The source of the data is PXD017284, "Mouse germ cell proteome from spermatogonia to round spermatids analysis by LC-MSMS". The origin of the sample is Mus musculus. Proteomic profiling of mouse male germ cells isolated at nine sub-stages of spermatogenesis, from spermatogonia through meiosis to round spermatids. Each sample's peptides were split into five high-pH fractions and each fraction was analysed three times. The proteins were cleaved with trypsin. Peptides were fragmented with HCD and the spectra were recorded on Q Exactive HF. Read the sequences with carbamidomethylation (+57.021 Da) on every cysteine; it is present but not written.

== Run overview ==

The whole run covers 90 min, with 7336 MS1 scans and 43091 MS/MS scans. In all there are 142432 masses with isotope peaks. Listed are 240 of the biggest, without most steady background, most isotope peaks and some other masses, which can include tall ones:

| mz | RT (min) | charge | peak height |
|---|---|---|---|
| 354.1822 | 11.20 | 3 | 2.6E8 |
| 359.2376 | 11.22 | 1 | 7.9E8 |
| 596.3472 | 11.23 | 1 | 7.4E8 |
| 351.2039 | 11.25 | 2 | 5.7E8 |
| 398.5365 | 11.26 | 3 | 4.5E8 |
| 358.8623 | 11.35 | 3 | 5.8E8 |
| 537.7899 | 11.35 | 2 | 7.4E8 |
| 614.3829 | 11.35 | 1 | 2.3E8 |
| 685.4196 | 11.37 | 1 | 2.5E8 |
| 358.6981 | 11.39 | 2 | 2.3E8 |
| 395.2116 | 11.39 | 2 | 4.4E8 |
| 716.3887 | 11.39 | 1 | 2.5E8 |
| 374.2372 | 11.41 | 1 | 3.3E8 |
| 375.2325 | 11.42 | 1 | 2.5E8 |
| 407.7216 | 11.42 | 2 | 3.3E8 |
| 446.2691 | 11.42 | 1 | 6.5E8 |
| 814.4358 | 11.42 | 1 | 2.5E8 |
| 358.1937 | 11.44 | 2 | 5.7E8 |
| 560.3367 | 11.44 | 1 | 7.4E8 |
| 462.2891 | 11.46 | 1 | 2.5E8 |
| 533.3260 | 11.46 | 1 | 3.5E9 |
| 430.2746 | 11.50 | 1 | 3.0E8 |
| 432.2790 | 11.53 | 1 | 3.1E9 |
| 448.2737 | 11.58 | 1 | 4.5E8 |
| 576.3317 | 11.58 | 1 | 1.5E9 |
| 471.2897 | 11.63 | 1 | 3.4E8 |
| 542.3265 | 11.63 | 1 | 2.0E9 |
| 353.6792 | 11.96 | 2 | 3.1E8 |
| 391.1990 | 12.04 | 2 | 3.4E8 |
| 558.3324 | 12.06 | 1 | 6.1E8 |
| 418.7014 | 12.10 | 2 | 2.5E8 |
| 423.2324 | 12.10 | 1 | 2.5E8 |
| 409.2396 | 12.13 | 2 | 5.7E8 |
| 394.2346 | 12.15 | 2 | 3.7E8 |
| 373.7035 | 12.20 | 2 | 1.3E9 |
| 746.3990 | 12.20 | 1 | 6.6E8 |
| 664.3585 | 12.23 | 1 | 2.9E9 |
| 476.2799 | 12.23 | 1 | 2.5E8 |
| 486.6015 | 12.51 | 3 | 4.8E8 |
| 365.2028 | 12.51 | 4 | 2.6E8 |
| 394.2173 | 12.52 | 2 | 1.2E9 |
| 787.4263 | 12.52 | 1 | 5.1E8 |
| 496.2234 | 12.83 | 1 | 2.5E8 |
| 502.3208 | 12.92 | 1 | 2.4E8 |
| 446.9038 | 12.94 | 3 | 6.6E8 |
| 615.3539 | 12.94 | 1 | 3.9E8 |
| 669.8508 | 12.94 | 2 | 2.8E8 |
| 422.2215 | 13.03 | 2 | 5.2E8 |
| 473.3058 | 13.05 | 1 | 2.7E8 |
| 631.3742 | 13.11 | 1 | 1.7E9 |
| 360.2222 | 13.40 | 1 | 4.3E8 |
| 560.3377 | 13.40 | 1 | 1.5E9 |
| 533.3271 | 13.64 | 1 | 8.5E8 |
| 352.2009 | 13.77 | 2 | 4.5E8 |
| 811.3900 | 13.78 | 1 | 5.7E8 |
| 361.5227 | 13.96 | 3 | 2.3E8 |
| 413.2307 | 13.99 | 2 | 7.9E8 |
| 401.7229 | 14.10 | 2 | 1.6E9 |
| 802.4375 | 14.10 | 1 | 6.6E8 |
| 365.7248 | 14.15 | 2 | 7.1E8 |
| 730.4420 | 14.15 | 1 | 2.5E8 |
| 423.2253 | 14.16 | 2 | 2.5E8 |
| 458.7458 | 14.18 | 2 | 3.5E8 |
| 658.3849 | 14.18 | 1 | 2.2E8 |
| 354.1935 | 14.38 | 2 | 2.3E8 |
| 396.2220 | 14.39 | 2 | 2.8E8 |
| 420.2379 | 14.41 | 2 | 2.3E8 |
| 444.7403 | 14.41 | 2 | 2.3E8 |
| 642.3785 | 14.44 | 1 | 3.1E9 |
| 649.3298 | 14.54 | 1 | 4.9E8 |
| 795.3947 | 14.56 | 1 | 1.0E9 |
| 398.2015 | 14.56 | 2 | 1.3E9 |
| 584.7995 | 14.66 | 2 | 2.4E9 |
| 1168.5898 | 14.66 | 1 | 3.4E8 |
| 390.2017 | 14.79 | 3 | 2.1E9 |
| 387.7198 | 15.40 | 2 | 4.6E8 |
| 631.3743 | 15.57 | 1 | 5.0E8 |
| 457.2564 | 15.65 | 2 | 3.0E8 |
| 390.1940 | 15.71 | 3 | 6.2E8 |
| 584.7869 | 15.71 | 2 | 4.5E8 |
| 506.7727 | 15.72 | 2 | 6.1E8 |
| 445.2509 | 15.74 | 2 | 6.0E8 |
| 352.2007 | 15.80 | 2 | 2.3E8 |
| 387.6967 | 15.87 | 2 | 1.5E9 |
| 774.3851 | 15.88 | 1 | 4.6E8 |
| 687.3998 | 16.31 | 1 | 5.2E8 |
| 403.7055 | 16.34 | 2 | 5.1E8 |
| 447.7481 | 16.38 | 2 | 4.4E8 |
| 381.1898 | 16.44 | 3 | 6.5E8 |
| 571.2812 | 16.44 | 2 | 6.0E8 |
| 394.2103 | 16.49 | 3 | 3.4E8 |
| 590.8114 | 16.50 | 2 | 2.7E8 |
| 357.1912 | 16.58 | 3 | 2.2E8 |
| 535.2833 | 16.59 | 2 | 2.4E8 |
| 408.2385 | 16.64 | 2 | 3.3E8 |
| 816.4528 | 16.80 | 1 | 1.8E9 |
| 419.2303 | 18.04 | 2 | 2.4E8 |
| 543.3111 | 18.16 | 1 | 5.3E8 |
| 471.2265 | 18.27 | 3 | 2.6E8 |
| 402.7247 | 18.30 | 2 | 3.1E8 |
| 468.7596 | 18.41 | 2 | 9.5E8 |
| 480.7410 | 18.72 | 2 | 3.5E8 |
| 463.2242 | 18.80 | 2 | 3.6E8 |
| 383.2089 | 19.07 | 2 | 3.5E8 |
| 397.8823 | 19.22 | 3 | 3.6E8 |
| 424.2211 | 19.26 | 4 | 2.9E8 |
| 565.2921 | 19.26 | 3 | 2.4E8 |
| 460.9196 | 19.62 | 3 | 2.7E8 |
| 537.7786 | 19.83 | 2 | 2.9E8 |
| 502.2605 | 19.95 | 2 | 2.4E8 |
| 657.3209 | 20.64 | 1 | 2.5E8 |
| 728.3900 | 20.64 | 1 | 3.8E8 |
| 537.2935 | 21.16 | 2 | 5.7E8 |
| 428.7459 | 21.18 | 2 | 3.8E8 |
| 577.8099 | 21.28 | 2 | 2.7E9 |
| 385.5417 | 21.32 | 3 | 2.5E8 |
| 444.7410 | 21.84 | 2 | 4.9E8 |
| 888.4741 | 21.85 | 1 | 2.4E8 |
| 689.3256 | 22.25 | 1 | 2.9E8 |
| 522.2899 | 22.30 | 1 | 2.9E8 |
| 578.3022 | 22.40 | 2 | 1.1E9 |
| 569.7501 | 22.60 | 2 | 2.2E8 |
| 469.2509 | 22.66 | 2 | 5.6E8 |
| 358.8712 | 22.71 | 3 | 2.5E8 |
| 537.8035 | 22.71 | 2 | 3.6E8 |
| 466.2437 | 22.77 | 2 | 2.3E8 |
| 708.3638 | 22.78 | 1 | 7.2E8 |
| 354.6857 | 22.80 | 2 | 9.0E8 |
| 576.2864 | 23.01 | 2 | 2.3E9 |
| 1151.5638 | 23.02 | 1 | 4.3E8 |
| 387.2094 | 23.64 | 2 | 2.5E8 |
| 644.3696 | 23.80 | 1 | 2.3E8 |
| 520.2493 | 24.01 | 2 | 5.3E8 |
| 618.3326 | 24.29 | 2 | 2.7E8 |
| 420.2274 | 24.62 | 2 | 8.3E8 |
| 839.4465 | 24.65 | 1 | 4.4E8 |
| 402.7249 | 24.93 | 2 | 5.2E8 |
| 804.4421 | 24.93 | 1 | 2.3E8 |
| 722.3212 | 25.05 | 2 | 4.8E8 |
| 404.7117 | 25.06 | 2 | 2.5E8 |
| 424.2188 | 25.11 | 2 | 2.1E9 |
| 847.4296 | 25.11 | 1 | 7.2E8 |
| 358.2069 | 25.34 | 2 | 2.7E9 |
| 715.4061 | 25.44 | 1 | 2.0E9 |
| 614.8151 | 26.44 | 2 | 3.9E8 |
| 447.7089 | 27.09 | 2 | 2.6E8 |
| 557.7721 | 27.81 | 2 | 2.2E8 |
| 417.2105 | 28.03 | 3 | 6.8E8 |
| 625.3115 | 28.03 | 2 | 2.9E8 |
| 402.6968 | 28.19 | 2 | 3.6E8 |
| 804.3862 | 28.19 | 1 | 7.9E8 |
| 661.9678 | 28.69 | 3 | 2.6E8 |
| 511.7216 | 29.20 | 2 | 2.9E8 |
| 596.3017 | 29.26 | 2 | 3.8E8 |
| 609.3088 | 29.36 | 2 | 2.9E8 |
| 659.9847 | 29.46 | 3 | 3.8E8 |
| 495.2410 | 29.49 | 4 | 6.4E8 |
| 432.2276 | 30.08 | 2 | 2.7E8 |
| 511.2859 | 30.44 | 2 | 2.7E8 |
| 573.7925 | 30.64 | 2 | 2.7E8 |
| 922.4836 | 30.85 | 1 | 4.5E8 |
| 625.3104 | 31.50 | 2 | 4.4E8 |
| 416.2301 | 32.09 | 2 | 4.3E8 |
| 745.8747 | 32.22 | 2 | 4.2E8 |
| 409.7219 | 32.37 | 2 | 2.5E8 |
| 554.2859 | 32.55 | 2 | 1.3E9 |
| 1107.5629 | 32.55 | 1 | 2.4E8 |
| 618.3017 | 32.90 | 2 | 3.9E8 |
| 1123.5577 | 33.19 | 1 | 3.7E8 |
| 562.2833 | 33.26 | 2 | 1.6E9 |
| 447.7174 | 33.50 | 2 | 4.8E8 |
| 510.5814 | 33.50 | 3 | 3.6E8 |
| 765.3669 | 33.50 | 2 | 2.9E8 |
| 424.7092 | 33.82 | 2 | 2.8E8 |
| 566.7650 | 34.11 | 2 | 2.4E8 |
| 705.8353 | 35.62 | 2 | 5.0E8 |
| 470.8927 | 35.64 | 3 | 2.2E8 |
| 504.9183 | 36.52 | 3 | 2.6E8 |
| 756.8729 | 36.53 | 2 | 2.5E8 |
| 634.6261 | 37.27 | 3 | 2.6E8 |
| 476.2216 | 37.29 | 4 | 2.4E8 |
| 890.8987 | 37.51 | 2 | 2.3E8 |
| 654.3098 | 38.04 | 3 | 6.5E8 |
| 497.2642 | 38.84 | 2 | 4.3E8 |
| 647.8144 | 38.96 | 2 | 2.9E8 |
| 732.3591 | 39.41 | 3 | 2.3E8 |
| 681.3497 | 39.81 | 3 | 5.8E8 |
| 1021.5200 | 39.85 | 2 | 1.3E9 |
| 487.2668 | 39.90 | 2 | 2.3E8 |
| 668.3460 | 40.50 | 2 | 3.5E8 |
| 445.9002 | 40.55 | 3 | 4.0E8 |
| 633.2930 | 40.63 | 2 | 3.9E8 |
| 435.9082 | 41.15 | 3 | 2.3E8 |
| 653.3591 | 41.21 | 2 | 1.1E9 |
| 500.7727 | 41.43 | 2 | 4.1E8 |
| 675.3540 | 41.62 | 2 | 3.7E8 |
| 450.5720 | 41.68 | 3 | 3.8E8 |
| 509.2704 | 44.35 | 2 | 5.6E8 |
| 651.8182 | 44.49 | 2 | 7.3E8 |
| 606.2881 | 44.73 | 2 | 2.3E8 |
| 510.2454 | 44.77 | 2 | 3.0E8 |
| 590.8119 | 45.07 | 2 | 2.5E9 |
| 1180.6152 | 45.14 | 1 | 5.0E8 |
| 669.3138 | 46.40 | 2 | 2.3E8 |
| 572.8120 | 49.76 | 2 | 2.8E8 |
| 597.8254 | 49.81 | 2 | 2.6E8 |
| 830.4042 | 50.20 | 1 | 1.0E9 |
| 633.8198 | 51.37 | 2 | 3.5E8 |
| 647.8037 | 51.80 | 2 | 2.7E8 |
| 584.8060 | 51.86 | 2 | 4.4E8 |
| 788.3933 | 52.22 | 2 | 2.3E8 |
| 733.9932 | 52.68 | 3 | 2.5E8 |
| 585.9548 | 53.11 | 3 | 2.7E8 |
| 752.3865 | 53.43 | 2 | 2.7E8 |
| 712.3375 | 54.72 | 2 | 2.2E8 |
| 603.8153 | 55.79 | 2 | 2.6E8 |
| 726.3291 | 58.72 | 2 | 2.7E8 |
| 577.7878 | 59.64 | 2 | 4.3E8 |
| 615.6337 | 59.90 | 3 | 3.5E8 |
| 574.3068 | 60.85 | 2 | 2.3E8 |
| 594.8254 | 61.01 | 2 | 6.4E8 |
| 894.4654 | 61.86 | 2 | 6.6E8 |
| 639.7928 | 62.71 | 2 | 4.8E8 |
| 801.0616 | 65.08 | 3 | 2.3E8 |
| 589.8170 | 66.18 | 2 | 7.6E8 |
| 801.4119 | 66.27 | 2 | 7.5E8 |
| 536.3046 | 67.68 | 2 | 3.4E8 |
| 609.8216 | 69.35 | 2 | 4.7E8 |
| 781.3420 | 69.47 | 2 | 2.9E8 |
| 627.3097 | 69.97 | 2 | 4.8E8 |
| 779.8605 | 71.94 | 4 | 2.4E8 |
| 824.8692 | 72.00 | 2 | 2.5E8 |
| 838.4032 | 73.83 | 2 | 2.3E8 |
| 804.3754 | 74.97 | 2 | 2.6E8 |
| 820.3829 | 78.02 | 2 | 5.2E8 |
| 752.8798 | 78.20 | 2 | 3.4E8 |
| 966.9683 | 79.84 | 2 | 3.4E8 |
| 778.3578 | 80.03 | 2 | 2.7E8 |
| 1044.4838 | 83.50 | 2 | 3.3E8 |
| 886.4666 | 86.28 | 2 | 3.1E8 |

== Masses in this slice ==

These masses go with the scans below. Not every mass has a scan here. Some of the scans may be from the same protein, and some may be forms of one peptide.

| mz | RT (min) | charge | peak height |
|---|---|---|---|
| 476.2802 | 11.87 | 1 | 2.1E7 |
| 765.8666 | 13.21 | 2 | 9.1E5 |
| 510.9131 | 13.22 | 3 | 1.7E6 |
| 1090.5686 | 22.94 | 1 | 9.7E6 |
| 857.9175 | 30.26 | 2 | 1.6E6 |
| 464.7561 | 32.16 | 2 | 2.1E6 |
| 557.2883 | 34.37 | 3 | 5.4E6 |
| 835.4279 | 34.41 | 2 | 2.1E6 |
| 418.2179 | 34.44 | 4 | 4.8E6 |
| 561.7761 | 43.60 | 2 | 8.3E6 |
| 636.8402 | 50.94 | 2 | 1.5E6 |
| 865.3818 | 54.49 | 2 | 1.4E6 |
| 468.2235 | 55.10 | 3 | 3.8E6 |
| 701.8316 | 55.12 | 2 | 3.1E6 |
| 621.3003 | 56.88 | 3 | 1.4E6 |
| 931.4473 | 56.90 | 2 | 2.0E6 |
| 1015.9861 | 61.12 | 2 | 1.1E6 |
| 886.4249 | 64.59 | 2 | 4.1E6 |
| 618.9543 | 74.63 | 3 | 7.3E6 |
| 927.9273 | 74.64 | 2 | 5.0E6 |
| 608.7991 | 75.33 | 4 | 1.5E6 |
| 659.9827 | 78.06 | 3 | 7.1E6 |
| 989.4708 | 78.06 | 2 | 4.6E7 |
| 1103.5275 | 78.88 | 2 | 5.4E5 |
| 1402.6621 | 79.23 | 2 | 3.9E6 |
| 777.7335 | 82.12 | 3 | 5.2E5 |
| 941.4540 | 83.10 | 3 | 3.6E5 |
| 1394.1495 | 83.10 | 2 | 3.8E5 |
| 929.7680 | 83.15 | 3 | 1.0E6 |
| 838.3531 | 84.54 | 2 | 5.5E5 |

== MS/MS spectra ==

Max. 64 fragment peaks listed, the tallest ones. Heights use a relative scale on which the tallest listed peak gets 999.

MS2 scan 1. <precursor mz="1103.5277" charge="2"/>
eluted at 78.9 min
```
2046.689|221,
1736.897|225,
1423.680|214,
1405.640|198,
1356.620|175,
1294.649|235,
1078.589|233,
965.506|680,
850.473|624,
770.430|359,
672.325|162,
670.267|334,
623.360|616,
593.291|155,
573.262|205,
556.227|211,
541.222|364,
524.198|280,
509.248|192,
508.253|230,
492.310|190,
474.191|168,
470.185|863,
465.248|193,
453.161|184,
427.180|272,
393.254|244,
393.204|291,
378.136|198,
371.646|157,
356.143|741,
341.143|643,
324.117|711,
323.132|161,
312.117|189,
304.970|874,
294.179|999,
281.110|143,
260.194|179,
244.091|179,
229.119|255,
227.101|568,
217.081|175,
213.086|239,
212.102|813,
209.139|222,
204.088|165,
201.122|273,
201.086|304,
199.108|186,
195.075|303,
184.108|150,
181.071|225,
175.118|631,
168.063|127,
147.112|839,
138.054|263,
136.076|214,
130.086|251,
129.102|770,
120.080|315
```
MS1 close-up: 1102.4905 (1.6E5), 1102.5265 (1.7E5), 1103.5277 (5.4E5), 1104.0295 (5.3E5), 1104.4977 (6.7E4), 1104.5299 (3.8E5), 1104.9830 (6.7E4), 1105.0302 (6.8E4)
Call: NPEEAELEDTLN(deam)QVMVVFK
Probability: 99%
Other possibilities: n/a
Peak identities: 120.080 is Imm-F, 129.102 is y1-H2O, 130.086 is y1-NH3, 147.112 is y1, 184.108 is a2, 195.075 is b2-NH3, 199.108 is internal PE-CO, 201.086 is internal EA, 201.122 is internal LN(deam)-CO, 212.102 is b2, 217.081 is internal DT, 227.101 is internal PE, 229.119 is internal LN(deam), 244.091 is internal N(deam)Q, 294.179 is y2, 323.132 is b3-H2O, 324.117 is b3-NH3, 341.143 is b3, 356.143 is internal PEE, 427.180 is internal PEEA, 453.161 is b4-NH3, 470.185 is b4, 492.310 is y4, 524.198 is b5-NH3, 541.222 is b5, 623.360 is y5, 670.267 is b6, 850.473 is y7, 965.506 is y8, 1078.589 is y9, 1294.649 is y11

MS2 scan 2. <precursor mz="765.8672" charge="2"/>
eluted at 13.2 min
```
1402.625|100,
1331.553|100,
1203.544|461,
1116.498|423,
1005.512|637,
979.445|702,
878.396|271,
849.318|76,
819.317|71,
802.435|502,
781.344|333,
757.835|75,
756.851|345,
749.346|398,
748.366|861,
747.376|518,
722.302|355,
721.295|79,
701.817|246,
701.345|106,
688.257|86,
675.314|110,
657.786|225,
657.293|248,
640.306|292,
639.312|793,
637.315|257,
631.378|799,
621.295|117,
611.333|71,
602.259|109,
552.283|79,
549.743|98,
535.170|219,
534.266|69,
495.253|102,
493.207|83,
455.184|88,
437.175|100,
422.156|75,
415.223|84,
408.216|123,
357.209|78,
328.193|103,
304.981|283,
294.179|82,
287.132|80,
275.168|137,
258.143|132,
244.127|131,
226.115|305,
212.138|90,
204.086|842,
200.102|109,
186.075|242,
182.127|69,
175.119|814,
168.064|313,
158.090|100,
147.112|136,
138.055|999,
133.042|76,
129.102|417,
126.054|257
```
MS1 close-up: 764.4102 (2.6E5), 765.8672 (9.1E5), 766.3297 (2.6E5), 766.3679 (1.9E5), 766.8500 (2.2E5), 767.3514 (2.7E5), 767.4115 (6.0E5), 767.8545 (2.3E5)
Call: KAQSHTEQSMVER
Probability: 99%
Other possibilities: n/a
Peak identities: 158.090 is y1-NH3, 175.119 is y1, 182.127 is b2-H2O, 287.132 is y2-NH3, 328.193 is b3, 415.223 is b4, 455.184 is internal SHTE, 534.266 is y4, 549.743 is y9-H2O^2+, 552.283 is b5, 602.259 is y10^2+, 621.295 is y5, 657.293 is y11-H2O^2+, 657.786 is y11-NH3^2+, 701.817 is y12^2+, 749.346 is y6, 756.851 is parent-H2O^2+, 878.396 is y7, 979.445 is y8, 1116.498 is y9, 1203.544 is y10, 1402.625 is y12

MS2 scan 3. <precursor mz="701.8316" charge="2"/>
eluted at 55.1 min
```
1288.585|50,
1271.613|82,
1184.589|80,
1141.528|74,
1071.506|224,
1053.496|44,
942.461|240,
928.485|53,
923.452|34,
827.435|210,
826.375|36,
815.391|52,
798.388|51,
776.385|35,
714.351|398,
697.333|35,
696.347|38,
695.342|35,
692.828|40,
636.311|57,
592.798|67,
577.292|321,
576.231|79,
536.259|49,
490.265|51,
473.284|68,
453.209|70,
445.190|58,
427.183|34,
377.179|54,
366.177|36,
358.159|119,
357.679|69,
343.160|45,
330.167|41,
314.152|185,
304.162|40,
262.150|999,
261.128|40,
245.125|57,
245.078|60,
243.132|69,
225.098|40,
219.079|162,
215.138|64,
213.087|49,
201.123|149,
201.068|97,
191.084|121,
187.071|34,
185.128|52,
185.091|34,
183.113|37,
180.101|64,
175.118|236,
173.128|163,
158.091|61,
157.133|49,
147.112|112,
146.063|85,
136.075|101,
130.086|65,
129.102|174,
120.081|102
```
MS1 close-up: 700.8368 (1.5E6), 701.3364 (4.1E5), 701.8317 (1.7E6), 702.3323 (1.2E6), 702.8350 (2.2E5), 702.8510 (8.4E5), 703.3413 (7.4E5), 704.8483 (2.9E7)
Call: MSLEDLHSLDSR
Probability: 99%
Other possibilities: n/a
Peak identities: 158.091 is y1-NH3, 173.128 is internal SL-CO, 175.118 is y1, 183.113 is internal SL-H2O, 191.084 is a2, 201.068 is b2-H2O, 201.123 is internal SL, 215.138 is internal LE-CO, 219.079 is b2, 225.098 is internal HS, 243.132 is internal LE, 245.078 is internal ED, 245.125 is y2-NH3, 262.150 is y2, 314.152 is b3-H2O, 330.167 is internal SLE, 357.679 is y6^2+, 358.159 is internal LED, 366.177 is internal DLH, 377.179 is y3, 445.190 is internal SLED, 453.209 is internal DLHS, 490.265 is y4, 536.259 is y9^2+, 576.231 is b5, 577.292 is y5, 592.798 is y10^2+, 636.311 is y11^2+, 692.828 is parent-H2O^2+, 696.347 is y6-H2O, 714.351 is y6, 826.375 is b7, 827.435 is y7, 942.461 is y8, 1053.496 is y9-H2O, 1071.506 is y9, 1184.589 is y10, 1271.613 is y11

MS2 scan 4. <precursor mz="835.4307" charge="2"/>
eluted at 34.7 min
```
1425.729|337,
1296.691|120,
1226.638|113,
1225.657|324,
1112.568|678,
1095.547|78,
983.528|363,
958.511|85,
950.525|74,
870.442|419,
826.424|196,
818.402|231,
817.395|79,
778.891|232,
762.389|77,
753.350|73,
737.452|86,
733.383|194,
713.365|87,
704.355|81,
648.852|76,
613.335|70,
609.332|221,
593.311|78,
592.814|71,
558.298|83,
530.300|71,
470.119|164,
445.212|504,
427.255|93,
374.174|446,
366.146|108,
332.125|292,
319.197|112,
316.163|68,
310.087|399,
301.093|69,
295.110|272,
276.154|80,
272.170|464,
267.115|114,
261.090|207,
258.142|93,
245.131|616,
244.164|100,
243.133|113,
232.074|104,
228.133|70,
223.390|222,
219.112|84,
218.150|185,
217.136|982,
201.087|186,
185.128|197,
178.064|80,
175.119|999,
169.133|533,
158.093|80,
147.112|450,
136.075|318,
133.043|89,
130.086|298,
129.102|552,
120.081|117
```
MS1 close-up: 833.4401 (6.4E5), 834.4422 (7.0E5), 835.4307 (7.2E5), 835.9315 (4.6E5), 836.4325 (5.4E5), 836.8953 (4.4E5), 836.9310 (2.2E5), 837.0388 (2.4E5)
Call: IMEAIELHREETAK
Probability: 99%
Other possibilities: n/a
Peak identities: 129.102 is y1-H2O, 130.086 is y1-NH3, 147.112 is y1, 185.128 is internal AI, 201.087 is internal EA, 217.136 is a2, 218.150 is y2, 243.133 is internal IE, 245.131 is b2, 261.090 is internal ME, 319.197 is y3, 332.125 is internal MEA, 374.174 is b3, 427.255 is internal AIEL, 445.212 is b4, 530.300 is a5, 558.298 is b5, 613.335 is y10^2+, 648.852 is y11^2+, 713.365 is y12^2+, 733.383 is y6, 778.891 is y13^2+, 826.424 is parent-H2O^2+, 870.442 is y7, 983.528 is y8, 1095.547 is y9-NH3, 1112.568 is y9, 1225.657 is y10, 1296.691 is y11, 1425.729 is y12

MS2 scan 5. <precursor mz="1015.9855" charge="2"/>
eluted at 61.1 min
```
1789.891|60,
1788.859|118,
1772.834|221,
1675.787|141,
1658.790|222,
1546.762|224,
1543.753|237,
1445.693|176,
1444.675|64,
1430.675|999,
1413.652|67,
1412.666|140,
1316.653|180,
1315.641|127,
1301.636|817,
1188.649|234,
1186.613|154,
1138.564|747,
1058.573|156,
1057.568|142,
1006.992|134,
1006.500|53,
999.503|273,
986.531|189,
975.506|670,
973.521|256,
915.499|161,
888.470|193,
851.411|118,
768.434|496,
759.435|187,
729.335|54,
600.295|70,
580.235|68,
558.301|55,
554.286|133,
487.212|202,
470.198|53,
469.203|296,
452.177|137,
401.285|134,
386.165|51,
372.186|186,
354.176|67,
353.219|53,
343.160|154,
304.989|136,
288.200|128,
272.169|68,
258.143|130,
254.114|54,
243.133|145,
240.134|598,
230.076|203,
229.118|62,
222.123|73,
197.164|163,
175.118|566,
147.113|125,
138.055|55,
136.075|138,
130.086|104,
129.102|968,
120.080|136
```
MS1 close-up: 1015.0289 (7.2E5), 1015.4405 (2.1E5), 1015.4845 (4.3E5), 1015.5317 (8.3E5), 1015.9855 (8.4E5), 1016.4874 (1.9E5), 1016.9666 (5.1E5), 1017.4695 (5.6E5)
Call: EKNDIEYYSETQELLR via the M+1 peak
Probability: 99%
Other possibilities: n/a
Peak identities: 136.075 is Imm-Y, 175.118 is y1, 229.118 is internal DI, 230.076 is internal ND, 240.134 is b2-H2O, 243.133 is internal IE, 258.143 is b2, 288.200 is y2, 343.160 is internal NDI, 354.176 is b3-H2O, 372.186 is b3, 401.285 is y3, 469.203 is b4-H2O, 487.212 is b4, 600.295 is b5, 729.335 is b6, 759.435 is y6, 888.470 is y7, 975.506 is y8, 1138.564 is y9, 1301.636 is y10, 1412.666 is y11-H2O, 1413.652 is y11-NH3, 1430.675 is y11, 1543.753 is y12, 1658.790 is y13, 1772.834 is y14

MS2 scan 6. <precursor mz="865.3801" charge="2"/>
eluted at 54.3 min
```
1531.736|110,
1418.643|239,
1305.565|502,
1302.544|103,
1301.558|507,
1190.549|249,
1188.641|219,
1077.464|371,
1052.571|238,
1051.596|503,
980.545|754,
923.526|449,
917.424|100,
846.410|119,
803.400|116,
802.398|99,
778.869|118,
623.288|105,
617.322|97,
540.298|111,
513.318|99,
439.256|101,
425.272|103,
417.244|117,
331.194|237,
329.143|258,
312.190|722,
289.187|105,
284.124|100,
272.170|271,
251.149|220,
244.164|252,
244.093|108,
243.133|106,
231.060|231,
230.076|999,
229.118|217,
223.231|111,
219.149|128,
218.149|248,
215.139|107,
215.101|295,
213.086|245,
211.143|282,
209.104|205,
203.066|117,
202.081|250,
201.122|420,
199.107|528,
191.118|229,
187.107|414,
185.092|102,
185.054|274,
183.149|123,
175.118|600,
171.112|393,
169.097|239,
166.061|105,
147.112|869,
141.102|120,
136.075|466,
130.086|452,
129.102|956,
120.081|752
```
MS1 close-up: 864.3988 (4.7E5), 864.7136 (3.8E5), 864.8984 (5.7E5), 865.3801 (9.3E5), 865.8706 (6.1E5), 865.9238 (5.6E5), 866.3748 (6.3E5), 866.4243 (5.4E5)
Call: none found

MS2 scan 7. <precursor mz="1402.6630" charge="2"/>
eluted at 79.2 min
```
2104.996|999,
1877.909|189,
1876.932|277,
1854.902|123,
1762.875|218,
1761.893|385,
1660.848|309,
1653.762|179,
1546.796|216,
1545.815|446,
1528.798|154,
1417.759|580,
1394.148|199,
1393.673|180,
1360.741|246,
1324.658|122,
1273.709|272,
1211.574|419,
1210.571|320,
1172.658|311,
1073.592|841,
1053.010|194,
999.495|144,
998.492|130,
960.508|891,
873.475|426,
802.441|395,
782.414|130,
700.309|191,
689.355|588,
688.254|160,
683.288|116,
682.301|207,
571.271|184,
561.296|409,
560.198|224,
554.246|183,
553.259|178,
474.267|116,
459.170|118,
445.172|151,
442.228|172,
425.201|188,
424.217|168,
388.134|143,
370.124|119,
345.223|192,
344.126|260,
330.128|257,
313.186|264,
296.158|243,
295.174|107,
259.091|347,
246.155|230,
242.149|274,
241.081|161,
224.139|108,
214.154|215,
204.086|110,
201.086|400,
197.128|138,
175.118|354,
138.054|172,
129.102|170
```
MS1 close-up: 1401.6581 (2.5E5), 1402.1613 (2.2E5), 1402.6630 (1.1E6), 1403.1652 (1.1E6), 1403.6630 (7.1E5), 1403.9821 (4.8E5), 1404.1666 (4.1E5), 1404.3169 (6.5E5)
Call: QLAEEEPMDTDQGSTVLSAIQSEVAR
Probability: 99%
Other possibilities: n/a
Peak identities: 175.118 is y1, 201.086 is internal AE, 214.154 is a2, 224.139 is b2-H2O, 241.081 is internal EE-H2O, 242.149 is b2, 246.155 is y2, 259.091 is internal EE, 295.174 is b3-H2O, 296.158 is b3-NH3, 313.186 is b3, 330.128 is internal AEE, 344.126 is internal PMD, 345.223 is y3, 370.124 is internal EEE-H2O, 388.134 is internal EEE, 424.217 is b4-H2O, 425.201 is b4-NH3, 442.228 is b4, 445.172 is internal PMDT, 459.170 is internal AEEE, 474.267 is y4, 553.259 is b5-H2O, 554.246 is b5-NH3, 560.198 is internal PMDTD, 561.296 is y5, 571.271 is b5, 682.301 is b6-H2O, 683.288 is b6-NH3, 688.254 is internal PMDTDQ, 689.355 is y6, 700.309 is b6, 802.441 is y7, 873.475 is y8, 960.508 is y9, 1053.010 is y20^2+, 1073.592 is y10, 1172.658 is y11, 1273.709 is y12, 1360.741 is y13, 1394.148 is parent-NH3^2+, 1417.759 is y14, 1528.798 is y15-NH3, 1545.815 is y15, 1660.848 is y16, 1761.893 is y17, 1876.932 is y18, 2104.996 is y20

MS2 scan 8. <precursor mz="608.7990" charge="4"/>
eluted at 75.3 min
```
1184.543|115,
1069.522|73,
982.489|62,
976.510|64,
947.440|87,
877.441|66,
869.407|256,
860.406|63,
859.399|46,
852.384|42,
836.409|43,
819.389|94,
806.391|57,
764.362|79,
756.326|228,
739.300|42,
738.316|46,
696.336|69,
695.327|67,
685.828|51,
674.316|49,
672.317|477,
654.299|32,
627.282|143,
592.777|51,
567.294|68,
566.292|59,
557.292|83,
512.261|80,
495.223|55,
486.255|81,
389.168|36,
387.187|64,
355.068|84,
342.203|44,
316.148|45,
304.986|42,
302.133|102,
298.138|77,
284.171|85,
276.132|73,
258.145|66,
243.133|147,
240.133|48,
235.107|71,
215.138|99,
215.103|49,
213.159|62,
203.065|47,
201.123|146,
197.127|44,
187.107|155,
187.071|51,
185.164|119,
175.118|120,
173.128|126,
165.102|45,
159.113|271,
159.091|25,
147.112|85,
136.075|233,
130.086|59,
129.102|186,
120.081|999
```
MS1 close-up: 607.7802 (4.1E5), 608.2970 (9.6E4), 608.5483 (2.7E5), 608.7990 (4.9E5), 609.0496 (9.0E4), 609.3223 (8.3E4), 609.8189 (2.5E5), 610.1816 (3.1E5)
Call: KEEVADFQLSVDSLLEDNNHK via the M+2 peak
Probability: 99%
Other possibilities: n/a
Peak identities: 120.081 is Imm-F, 129.102 is y1-H2O, 130.086 is y1-NH3, 147.112 is y1, 159.113 is internal SV-CO, 173.128 is internal LS-CO, 187.071 is internal AD, 187.107 is internal SV, 201.123 is internal LS, 203.065 is internal DS, 215.103 is internal VD, 215.138 is internal LE-CO, 240.133 is b2-H2O, 243.133 is internal LE, 258.145 is b2, 276.132 is internal FQ, 284.171 is y2, 298.138 is internal DSL-H2O, 302.133 is internal SVD, 316.148 is internal DSL, 387.187 is b3, 389.168 is internal SVDS, 486.255 is b4, 495.223 is y4-NH3, 512.261 is y4, 557.292 is b5, 592.777 is y10^2+, 627.282 is y5, 654.299 is b6-H2O, 672.317 is b6, 685.828 is y12^2+, 738.316 is y6-H2O, 739.300 is y6-NH3, 756.326 is y6, 806.391 is y14^2+, 819.389 is b7, 852.384 is y7-NH3, 869.407 is y7, 947.440 is b8, 982.489 is y8, 1069.522 is y9, 1184.543 is y10

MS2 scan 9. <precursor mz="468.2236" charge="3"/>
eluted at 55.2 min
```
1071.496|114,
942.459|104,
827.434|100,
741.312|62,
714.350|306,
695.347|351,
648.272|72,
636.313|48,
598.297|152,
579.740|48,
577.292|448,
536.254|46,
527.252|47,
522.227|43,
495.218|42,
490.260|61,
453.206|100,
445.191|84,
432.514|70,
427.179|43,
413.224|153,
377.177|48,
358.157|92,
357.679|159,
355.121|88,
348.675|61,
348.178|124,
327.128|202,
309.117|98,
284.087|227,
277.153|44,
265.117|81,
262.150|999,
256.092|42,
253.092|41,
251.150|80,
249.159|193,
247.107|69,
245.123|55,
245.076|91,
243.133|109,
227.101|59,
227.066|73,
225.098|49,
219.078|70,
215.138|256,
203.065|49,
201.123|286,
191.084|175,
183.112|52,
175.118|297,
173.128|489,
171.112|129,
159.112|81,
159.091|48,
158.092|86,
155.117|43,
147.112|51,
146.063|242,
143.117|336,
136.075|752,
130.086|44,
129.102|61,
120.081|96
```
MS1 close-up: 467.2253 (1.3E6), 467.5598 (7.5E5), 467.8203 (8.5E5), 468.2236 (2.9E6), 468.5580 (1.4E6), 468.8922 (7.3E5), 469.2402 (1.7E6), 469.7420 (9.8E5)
Same neutral mass as scan 3, at another charge and at about the same time. Recurring here: that scan's y5, y6, y6^2+, y7, y8, y9, y9^2+ and y11^2+.
Call: MSLEDLHSLDSR
Probability: 99%
Other possibilities: n/a
Peak identities: 158.092 is y1-NH3, 175.118 is y1, 191.084 is a2, 219.078 is b2, 245.123 is y2-NH3, 262.150 is y2, 348.675 is y6-H2O^2+, 357.679 is y6^2+, 358.157 is internal LED, 377.177 is y3, 445.191 is internal SLED, 453.206 is internal DLHS, 490.260 is y4, 495.218 is internal EDLH, 527.252 is y9-H2O^2+, 536.254 is y9^2+, 577.292 is y5, 636.313 is y11^2+, 714.350 is y6, 827.434 is y7, 942.459 is y8, 1071.496 is y9

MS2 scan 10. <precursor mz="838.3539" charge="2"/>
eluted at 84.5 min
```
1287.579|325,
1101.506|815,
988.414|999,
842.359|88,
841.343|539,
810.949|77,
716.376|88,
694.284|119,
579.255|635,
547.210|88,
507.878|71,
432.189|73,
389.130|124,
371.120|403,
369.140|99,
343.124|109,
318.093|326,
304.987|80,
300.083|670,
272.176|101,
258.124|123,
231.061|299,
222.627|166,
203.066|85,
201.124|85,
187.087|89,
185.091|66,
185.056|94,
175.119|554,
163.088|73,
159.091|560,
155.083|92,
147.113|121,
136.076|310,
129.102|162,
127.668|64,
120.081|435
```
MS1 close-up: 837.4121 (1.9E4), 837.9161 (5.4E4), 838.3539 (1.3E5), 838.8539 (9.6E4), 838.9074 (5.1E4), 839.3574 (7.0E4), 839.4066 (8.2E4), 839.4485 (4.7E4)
Call: DDSAWLFFDSMADR
Probability: 99%
Other possibilities: n/a
Peak identities: 120.081 is Imm-F, 159.091 is Imm-W, 175.119 is y1, 203.066 is a2, 231.061 is b2, 258.124 is internal AW, 300.083 is b3-H2O, 318.093 is b3, 371.120 is b4-H2O, 389.130 is b4, 579.255 is y5, 694.284 is y6, 841.343 is y7, 988.414 is y8, 1101.506 is y9, 1287.579 is y10

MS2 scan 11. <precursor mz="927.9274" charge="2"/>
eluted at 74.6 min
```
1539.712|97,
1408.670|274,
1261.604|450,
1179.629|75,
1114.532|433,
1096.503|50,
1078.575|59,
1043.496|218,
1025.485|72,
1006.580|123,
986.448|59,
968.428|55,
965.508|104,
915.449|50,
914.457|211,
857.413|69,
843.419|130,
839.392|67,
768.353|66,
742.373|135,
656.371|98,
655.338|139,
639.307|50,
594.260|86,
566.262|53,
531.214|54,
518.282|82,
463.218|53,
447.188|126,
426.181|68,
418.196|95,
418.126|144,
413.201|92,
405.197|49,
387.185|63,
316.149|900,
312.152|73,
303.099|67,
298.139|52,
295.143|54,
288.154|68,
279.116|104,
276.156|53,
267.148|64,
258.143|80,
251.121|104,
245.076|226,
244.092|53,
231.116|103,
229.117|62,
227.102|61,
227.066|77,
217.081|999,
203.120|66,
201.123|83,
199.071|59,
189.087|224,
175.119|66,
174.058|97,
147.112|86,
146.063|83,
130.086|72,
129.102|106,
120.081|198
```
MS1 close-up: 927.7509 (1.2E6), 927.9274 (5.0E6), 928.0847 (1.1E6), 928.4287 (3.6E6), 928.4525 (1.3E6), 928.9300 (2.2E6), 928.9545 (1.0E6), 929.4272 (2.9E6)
Call: SEVMFFAEATSHLEEK
Probability: 99%
Other possibilities: n/a
Peak identities: 120.081 is Imm-F, 129.102 is y1-H2O, 130.086 is y1-NH3, 147.112 is y1, 189.087 is a2, 199.071 is b2-H2O, 201.123 is internal EV-CO, 203.120 is internal VM-CO, 217.081 is b2, 229.117 is internal EV, 231.116 is internal VM, 251.121 is internal MF-CO, 258.143 is y2-H2O, 267.148 is internal FF-CO, 276.156 is y2, 279.116 is internal MF, 288.154 is a3, 295.143 is internal FF, 298.139 is b3-H2O, 316.149 is b3, 387.185 is y3-H2O, 405.197 is y3, 426.181 is internal MFF, 447.188 is b4, 518.282 is y4, 566.262 is a5, 594.260 is b5, 655.338 is y5, 742.373 is y6, 843.419 is y7, 914.457 is y8, 1025.485 is y9-H2O, 1043.496 is y9, 1114.532 is y10, 1261.604 is y11, 1408.670 is y12, 1539.712 is y13

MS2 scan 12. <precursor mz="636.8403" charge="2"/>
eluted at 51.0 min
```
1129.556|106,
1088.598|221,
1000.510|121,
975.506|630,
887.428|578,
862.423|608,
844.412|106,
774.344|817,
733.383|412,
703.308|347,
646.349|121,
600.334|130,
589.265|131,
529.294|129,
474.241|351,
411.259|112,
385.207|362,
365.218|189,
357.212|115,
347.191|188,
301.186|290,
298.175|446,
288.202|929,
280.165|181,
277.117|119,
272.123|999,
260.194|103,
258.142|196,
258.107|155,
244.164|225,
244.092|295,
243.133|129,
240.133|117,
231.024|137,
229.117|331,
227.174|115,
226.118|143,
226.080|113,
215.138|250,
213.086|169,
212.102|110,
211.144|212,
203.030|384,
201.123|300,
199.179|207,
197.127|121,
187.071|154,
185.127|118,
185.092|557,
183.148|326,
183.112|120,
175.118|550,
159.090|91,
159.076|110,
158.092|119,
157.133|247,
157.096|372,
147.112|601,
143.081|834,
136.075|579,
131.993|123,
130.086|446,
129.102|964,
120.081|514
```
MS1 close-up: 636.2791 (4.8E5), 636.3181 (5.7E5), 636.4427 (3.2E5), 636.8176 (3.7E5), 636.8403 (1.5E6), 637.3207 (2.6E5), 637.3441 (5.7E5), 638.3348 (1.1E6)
Call: SPILESTAADLR
Probability: 99%
Other possibilities: n/a
Peak identities: 157.096 is a2, 158.092 is y1-NH3, 175.118 is y1, 185.092 is b2, 258.107 is internal AAD, 280.165 is b3-H2O, 288.202 is y2, 298.175 is b3, 411.259 is b4, 646.349 is y6, 733.383 is y7, 844.412 is y8-H2O, 862.423 is y8, 975.506 is y9, 1088.598 is y10

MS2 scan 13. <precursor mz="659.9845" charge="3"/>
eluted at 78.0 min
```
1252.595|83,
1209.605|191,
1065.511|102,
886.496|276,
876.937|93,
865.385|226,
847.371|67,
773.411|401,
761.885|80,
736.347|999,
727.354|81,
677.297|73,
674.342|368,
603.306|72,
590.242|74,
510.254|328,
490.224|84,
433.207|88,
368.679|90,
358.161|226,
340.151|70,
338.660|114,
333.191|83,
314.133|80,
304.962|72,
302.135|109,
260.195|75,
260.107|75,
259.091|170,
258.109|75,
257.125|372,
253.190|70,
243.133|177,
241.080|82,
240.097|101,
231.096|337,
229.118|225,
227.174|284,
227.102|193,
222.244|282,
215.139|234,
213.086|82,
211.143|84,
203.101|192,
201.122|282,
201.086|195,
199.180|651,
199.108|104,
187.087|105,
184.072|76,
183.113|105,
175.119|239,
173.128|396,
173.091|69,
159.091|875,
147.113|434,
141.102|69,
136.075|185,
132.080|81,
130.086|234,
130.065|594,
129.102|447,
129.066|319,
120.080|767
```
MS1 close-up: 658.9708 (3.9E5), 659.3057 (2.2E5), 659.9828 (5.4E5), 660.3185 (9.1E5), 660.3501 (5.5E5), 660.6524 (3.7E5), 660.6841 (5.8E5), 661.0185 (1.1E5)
Call: GAQVEEIWSLEPESFEK
Probability: 99%
Other possibilities: n/a
Peak identities: 120.080 is Imm-F, 129.066 is b2, 129.102 is y1-H2O, 130.086 is y1-NH3, 147.113 is y1, 159.091 is Imm-W, 240.097 is b3-NH3, 257.125 is b3, 314.133 is internal PES, 340.151 is internal VEE-H2O, 358.161 is internal VEE, 368.679 is y6^2+, 433.207 is y7^2+, 510.254 is y4, 590.242 is internal PESFE, 727.354 is b7, 736.347 is y6, 847.371 is y7-H2O, 865.385 is y7, 1065.511 is y9

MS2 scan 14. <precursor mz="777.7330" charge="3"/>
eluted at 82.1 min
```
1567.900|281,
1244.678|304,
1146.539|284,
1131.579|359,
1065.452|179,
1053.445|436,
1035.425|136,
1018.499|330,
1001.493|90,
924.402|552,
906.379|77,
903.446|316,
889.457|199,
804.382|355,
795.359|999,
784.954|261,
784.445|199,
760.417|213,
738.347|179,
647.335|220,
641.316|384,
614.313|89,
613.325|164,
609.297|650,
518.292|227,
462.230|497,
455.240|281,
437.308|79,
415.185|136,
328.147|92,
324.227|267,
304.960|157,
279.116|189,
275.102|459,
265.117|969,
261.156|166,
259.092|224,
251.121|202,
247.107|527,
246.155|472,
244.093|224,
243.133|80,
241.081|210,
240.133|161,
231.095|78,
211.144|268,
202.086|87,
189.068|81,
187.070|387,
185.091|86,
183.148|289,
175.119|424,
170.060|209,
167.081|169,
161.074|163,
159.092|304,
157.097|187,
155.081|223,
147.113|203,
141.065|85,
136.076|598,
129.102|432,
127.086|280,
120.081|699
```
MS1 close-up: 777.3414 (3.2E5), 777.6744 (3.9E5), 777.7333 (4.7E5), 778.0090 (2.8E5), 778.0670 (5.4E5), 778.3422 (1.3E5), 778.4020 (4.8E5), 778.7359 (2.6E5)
Call: EYGPSTEPLLLLEEIEKENK
Probability: 99%
Other possibilities: n/a
Peak identities: 129.102 is y1-H2O, 136.076 is Imm-Y, 147.113 is y1, 261.156 is y2, 265.117 is a2, 275.102 is b2-H2O, 324.227 is internal PLL, 328.147 is internal TEP, 437.308 is internal PLLL, 518.292 is y4, 647.335 is y5, 760.417 is y6, 784.445 is y13^2+, 784.954 is y13^2+ isotope, 889.457 is y7, 1001.493 is y8-NH3, 1018.499 is y8, 1131.579 is y9, 1244.678 is y10, 1567.900 is y13

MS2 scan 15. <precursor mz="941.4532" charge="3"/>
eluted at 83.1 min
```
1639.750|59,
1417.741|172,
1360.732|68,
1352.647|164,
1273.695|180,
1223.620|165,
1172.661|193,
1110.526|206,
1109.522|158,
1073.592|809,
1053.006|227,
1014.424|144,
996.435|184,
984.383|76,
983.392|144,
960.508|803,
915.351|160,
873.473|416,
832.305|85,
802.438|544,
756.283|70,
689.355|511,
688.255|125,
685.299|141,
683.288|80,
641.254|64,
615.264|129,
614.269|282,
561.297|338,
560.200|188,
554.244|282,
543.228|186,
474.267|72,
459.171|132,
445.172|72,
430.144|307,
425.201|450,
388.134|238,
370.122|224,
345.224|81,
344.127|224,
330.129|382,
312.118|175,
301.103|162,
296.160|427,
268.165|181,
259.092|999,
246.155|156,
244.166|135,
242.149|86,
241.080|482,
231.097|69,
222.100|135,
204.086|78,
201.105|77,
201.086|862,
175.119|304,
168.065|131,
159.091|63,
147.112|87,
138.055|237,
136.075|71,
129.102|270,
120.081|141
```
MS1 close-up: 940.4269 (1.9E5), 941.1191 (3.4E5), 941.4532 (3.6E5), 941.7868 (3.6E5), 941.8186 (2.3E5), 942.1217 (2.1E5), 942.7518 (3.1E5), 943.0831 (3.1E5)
Call: QLAEEEPM(ox)DTDQGSTVLSAIQSEVAR via the M+2 peak
Probability: 85%
Other possibilities: n/a
Peak identities: 175.119 is y1, 201.086 is internal AE, 231.097 is internal EE-CO, 241.080 is internal EE-H2O, 242.149 is b2, 246.155 is y2, 259.092 is internal EE, 296.160 is b3-NH3, 312.118 is internal AEE-H2O, 330.129 is internal AEE, 345.224 is y3, 370.122 is internal EEE-H2O, 388.134 is internal EEE, 425.201 is b4-NH3, 459.171 is internal AEEE, 474.267 is y4, 554.244 is b5-NH3, 561.297 is y5, 683.288 is b6-NH3, 689.355 is y6, 802.438 is y7, 873.473 is y8, 960.508 is y9, 1073.592 is y10, 1172.661 is y11, 1273.695 is y12, 1360.732 is y13

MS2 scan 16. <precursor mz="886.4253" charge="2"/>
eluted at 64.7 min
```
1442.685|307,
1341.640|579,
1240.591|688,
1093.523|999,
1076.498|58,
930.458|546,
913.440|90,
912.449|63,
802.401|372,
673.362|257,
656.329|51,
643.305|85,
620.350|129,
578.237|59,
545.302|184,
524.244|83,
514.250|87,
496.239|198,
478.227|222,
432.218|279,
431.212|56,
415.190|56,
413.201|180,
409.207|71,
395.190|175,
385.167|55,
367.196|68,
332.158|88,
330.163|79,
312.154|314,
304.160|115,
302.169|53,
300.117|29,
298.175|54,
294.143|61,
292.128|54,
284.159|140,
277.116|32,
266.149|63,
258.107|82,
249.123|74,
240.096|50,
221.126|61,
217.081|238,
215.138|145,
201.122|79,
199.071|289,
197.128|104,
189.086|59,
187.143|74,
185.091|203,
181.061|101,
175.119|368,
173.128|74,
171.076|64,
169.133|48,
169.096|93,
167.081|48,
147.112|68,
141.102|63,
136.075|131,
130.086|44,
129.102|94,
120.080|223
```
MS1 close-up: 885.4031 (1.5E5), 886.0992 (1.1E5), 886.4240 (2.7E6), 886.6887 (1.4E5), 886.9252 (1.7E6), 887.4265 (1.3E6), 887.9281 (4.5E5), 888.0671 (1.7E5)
Call: ESLTTFYQEQIQER
Probability: 99%
Other possibilities: n/a
Peak identities: 120.080 is Imm-F, 136.075 is Imm-Y, 173.128 is internal SL-CO, 175.119 is y1, 187.143 is internal LT-CO, 189.086 is a2, 197.128 is internal LT-H2O, 199.071 is b2-H2O, 201.122 is internal SL, 215.138 is internal LT, 217.081 is b2, 221.126 is internal TF-CO, 240.096 is internal QE-H2O, 249.123 is internal TF, 258.107 is internal QE, 292.128 is internal YQ, 302.169 is a3, 304.160 is y2, 312.154 is b3-H2O, 330.163 is b3, 413.201 is b4-H2O, 415.190 is y3-NH3, 431.212 is b4, 432.218 is y3, 514.250 is b5-H2O, 545.302 is y4, 656.329 is y5-NH3, 673.362 is y5, 802.401 is y6, 912.449 is y7-H2O, 913.440 is y7-NH3, 930.458 is y7, 1076.498 is y8-NH3, 1093.523 is y8, 1240.591 is y9, 1341.640 is y10, 1442.685 is y11

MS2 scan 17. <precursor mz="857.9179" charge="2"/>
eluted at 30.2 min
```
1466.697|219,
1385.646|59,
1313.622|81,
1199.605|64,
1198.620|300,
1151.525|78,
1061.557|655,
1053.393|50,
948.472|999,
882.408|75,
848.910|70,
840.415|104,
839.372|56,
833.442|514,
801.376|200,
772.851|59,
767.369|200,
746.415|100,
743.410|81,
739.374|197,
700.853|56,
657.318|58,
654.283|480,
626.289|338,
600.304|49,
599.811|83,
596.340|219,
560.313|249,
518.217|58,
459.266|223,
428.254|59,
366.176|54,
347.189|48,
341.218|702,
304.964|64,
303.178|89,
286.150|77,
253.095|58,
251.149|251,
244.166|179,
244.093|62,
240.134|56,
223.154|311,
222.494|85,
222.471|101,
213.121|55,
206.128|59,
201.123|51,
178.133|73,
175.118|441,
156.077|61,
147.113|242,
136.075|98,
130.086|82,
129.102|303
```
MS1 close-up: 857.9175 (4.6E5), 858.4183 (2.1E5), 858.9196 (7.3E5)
Call: LGGSSDHIDSSVTGVQR
Probability: 99%
Other possibilities: n/a
Peak identities: 175.118 is y1, 201.123 is internal VT, 223.154 is internal HI-CO, 251.149 is internal HI, 253.095 is internal DH, 286.150 is y2-NH3, 303.178 is y2, 366.176 is internal DHI, 459.266 is y4, 560.313 is y5, 599.811 is y11^2+, 626.289 is a7, 654.283 is b7, 657.318 is y12^2+, 700.853 is y13^2+, 739.374 is a8, 746.415 is y7, 767.369 is b8, 801.376 is y16^2+, 833.442 is y8, 848.910 is parent-H2O^2+, 882.408 is b9, 948.472 is y9, 1061.557 is y10, 1198.620 is y11

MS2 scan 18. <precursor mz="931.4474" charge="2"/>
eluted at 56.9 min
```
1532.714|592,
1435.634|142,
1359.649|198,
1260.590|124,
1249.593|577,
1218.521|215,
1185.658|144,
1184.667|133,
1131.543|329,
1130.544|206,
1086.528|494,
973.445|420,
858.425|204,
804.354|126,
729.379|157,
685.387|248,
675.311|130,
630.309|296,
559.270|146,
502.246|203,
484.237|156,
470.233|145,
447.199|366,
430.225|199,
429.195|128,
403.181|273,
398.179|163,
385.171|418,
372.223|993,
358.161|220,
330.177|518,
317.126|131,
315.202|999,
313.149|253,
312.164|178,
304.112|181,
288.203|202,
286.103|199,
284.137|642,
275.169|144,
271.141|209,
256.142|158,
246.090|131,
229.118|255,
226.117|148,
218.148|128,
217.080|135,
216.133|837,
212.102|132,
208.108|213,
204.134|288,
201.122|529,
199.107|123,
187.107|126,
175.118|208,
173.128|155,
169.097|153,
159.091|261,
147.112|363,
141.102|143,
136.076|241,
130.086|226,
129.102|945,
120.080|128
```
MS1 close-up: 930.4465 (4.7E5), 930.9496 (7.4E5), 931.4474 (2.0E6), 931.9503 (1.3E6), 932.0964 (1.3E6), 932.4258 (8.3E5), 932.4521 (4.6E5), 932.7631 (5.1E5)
Call: SKNPWYIDEVAEDPAK
Probability: 99%
Other possibilities: n/a
Peak identities: 129.102 is y1-H2O, 130.086 is y1-NH3, 136.076 is Imm-Y, 141.102 is internal PA-CO, 147.112 is y1, 159.091 is Imm-W, 169.097 is internal PA, 199.107 is b2-NH3, 201.122 is y2-NH3, 212.102 is internal NP, 216.133 is b2, 218.148 is y2, 229.118 is internal ID, 256.142 is internal PW-CO, 284.137 is internal PW, 312.164 is b3-H2O, 313.149 is b3-NH3, 315.202 is y3, 330.177 is b3, 358.161 is internal IDE, 398.179 is internal NPW, 429.195 is internal EVAE, 430.225 is y4, 447.199 is internal PWY, 559.270 is y5, 630.309 is y6, 675.311 is internal PWYID, 729.379 is y7, 804.354 is internal PWYIDE, 858.425 is y8, 973.445 is y9, 1086.528 is y10, 1249.593 is y11, 1532.714 is y13

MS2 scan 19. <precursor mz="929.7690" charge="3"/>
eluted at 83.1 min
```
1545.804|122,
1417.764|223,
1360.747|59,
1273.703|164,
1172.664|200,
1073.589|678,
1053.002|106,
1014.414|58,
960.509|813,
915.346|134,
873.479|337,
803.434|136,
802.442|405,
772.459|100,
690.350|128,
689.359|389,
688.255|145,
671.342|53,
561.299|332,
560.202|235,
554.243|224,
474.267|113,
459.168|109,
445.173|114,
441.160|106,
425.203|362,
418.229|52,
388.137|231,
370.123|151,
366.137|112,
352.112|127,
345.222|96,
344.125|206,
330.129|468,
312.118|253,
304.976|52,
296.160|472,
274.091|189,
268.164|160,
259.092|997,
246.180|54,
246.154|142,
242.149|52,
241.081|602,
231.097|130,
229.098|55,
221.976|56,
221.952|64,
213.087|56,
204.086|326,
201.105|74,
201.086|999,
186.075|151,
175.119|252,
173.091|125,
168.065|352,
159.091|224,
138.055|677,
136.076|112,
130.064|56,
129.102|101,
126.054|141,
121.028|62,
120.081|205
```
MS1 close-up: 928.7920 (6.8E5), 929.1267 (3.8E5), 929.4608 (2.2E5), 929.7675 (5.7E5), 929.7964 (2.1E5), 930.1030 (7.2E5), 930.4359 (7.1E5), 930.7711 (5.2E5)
Against scan 7, the neutral mass is about 17.03 Da lighter. Recurring here: scan 7's y9, y10, y11, y12, y13, y14, y15 and y20^2+. Moved by the same mass: scan 7's b3 to 296.160, b4 to 425.203, b5 to 554.243.
Call: (pyro)-QLAEEEPMDTDQGSTVLSAIQSEVAR
Probability: 99%
Other possibilities: n/a
Peak identities: 175.119 is y1, 246.154 is y2, 268.164 is a3, 296.160 is b3, 312.118 is internal AEE-H2O, 330.129 is internal AEE, 344.125 is internal PMD, 345.222 is y3, 370.123 is internal EEE-H2O, 388.137 is internal EEE, 425.203 is b4, 445.173 is internal PMDT, 459.168 is internal AEEE, 474.267 is y4, 554.243 is b5, 560.202 is internal PMDTD, 561.299 is y5, 671.342 is y6-H2O, 688.255 is internal PMDTDQ, 689.359 is y6, 802.442 is y7, 873.479 is y8, 960.509 is y9, 1053.002 is y20^2+, 1073.589 is y10, 1172.664 is y11, 1273.703 is y12, 1360.747 is y13, 1417.764 is y14, 1545.804 is y15

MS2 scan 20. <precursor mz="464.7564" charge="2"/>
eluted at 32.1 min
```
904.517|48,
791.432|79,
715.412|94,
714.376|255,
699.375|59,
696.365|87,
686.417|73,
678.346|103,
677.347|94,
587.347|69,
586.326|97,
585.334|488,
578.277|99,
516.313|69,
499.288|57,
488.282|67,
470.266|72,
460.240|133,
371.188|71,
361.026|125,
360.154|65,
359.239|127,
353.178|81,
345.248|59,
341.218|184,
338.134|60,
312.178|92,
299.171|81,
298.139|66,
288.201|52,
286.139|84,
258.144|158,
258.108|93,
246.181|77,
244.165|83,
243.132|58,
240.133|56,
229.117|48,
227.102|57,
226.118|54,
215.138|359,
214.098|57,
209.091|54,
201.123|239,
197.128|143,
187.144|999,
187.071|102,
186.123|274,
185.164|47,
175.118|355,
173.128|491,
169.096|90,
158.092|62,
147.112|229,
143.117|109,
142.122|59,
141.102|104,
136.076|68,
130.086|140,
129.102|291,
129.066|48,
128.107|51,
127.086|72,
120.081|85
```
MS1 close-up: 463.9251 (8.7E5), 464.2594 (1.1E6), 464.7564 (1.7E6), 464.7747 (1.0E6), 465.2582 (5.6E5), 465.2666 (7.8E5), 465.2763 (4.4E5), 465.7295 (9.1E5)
Call: TIEPEALR
Probability: 99%
Other possibilities: n/a
Peak identities: 158.092 is y1-NH3, 175.118 is y1, 187.144 is a2, 197.128 is b2-H2O, 215.138 is b2, 288.201 is y2, 298.139 is internal PEA, 359.239 is y3, 470.266 is y4-H2O, 488.282 is y4, 585.334 is y5, 696.365 is y6-H2O, 714.376 is y6

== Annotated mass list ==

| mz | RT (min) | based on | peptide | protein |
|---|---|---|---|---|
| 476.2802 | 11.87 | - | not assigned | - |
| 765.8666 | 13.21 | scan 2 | KAQSHTEQSMVER | N4bp1 |
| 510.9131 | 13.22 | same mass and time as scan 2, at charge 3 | KAQSHTEQSMVER | N4bp1 |
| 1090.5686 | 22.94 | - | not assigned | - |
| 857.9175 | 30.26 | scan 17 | LGGSSDHIDSSVTGVQR | N4bp1 |
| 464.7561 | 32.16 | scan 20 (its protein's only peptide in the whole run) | TIEPEALR | Abca2 (rests on one peptide) |
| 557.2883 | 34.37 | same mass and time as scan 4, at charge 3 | IMEAIELHREETAK | Wdr3 |
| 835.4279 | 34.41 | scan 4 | IMEAIELHREETAK | Wdr3 |
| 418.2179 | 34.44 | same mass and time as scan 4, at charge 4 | IMEAIELHREETAK | Wdr3 |
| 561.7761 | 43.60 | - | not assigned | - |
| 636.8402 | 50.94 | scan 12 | SPILESTAADLR | Kif20a |
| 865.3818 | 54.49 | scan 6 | not assigned | - |
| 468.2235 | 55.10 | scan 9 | MSLEDLHSLDSR | Cyld |
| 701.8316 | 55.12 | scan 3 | MSLEDLHSLDSR | Cyld |
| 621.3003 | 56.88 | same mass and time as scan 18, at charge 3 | SKNPWYIDEVAEDPAK | Cyld |
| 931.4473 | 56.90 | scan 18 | SKNPWYIDEVAEDPAK | Cyld |
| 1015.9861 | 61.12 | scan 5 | EKNDIEYYSETQELLR via the M+1 peak | Cyld |
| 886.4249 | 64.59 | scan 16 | ESLTTFYQEQIQER | Kif20a |
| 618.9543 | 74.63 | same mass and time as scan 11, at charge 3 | SEVMFFAEATSHLEEK | Wdr3 |
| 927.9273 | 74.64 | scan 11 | SEVMFFAEATSHLEEK | Wdr3 |
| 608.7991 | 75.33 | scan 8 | KEEVADFQLSVDSLLEDNNHK via the M+2 peak | Rars2 |
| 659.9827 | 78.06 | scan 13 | GAQVEEIWSLEPESFEK | Uchl5 |
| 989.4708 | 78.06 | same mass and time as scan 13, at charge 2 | GAQVEEIWSLEPESFEK | Uchl5 |
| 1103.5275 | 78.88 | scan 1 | NPEEAELEDTLN(deam)QVMVVFK | Cul1 |
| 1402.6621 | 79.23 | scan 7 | QLAEEEPMDTDQGSTVLSAIQSEVAR | Uchl5 |
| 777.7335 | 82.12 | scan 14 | EYGPSTEPLLLLEEIEKENK | N4bp1 |
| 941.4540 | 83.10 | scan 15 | QLAEEEPM(ox)DTDQGSTVLSAIQSEVAR via the M+2 peak | Uchl5 |
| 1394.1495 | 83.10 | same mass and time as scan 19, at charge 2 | (pyro)-QLAEEEPMDTDQGSTVLSAIQSEVAR | Uchl5 |
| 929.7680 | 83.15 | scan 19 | (pyro)-QLAEEEPMDTDQGSTVLSAIQSEVAR | Uchl5 |
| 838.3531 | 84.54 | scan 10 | DDSAWLFFDSMADR | Cyld |

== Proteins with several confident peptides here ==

- Scans 2, 14 and 17: 3 peptides of NEDD4-binding protein 1 (N4bp1, Q6A037). These scans cover residues 369-388, 428-440 and 577-593 of its 893 residues.
- Scans 3, 5, 9, 10 and 18: 4 peptides of Ubiquitin carboxyl-terminal hydrolase CYLD (Cyld, Q80TQ2). These scans cover residues 367-382, 622-637, 877-890 and 914-925 of its 952 residues.
- Scans 4 and 11: 2 peptides of WD repeat-containing protein 3 (Wdr3, Q8BHB4). These scans cover residues 759-772 and 912-927 of its 942 residues.
- Scans 7, 13, 15 and 19: 2 peptides of Ubiquitin carboxyl-terminal hydrolase isozyme L5 (Uchl5, Q9WUP7). These scans cover residues 29-45 and 241-266 of its 329 residues.
- Scans 12 and 16: 2 peptides of Kinesin-like protein KIF20A (Kif20a, P97329). These scans cover residues 21-32 and 630-643 of its 887 residues.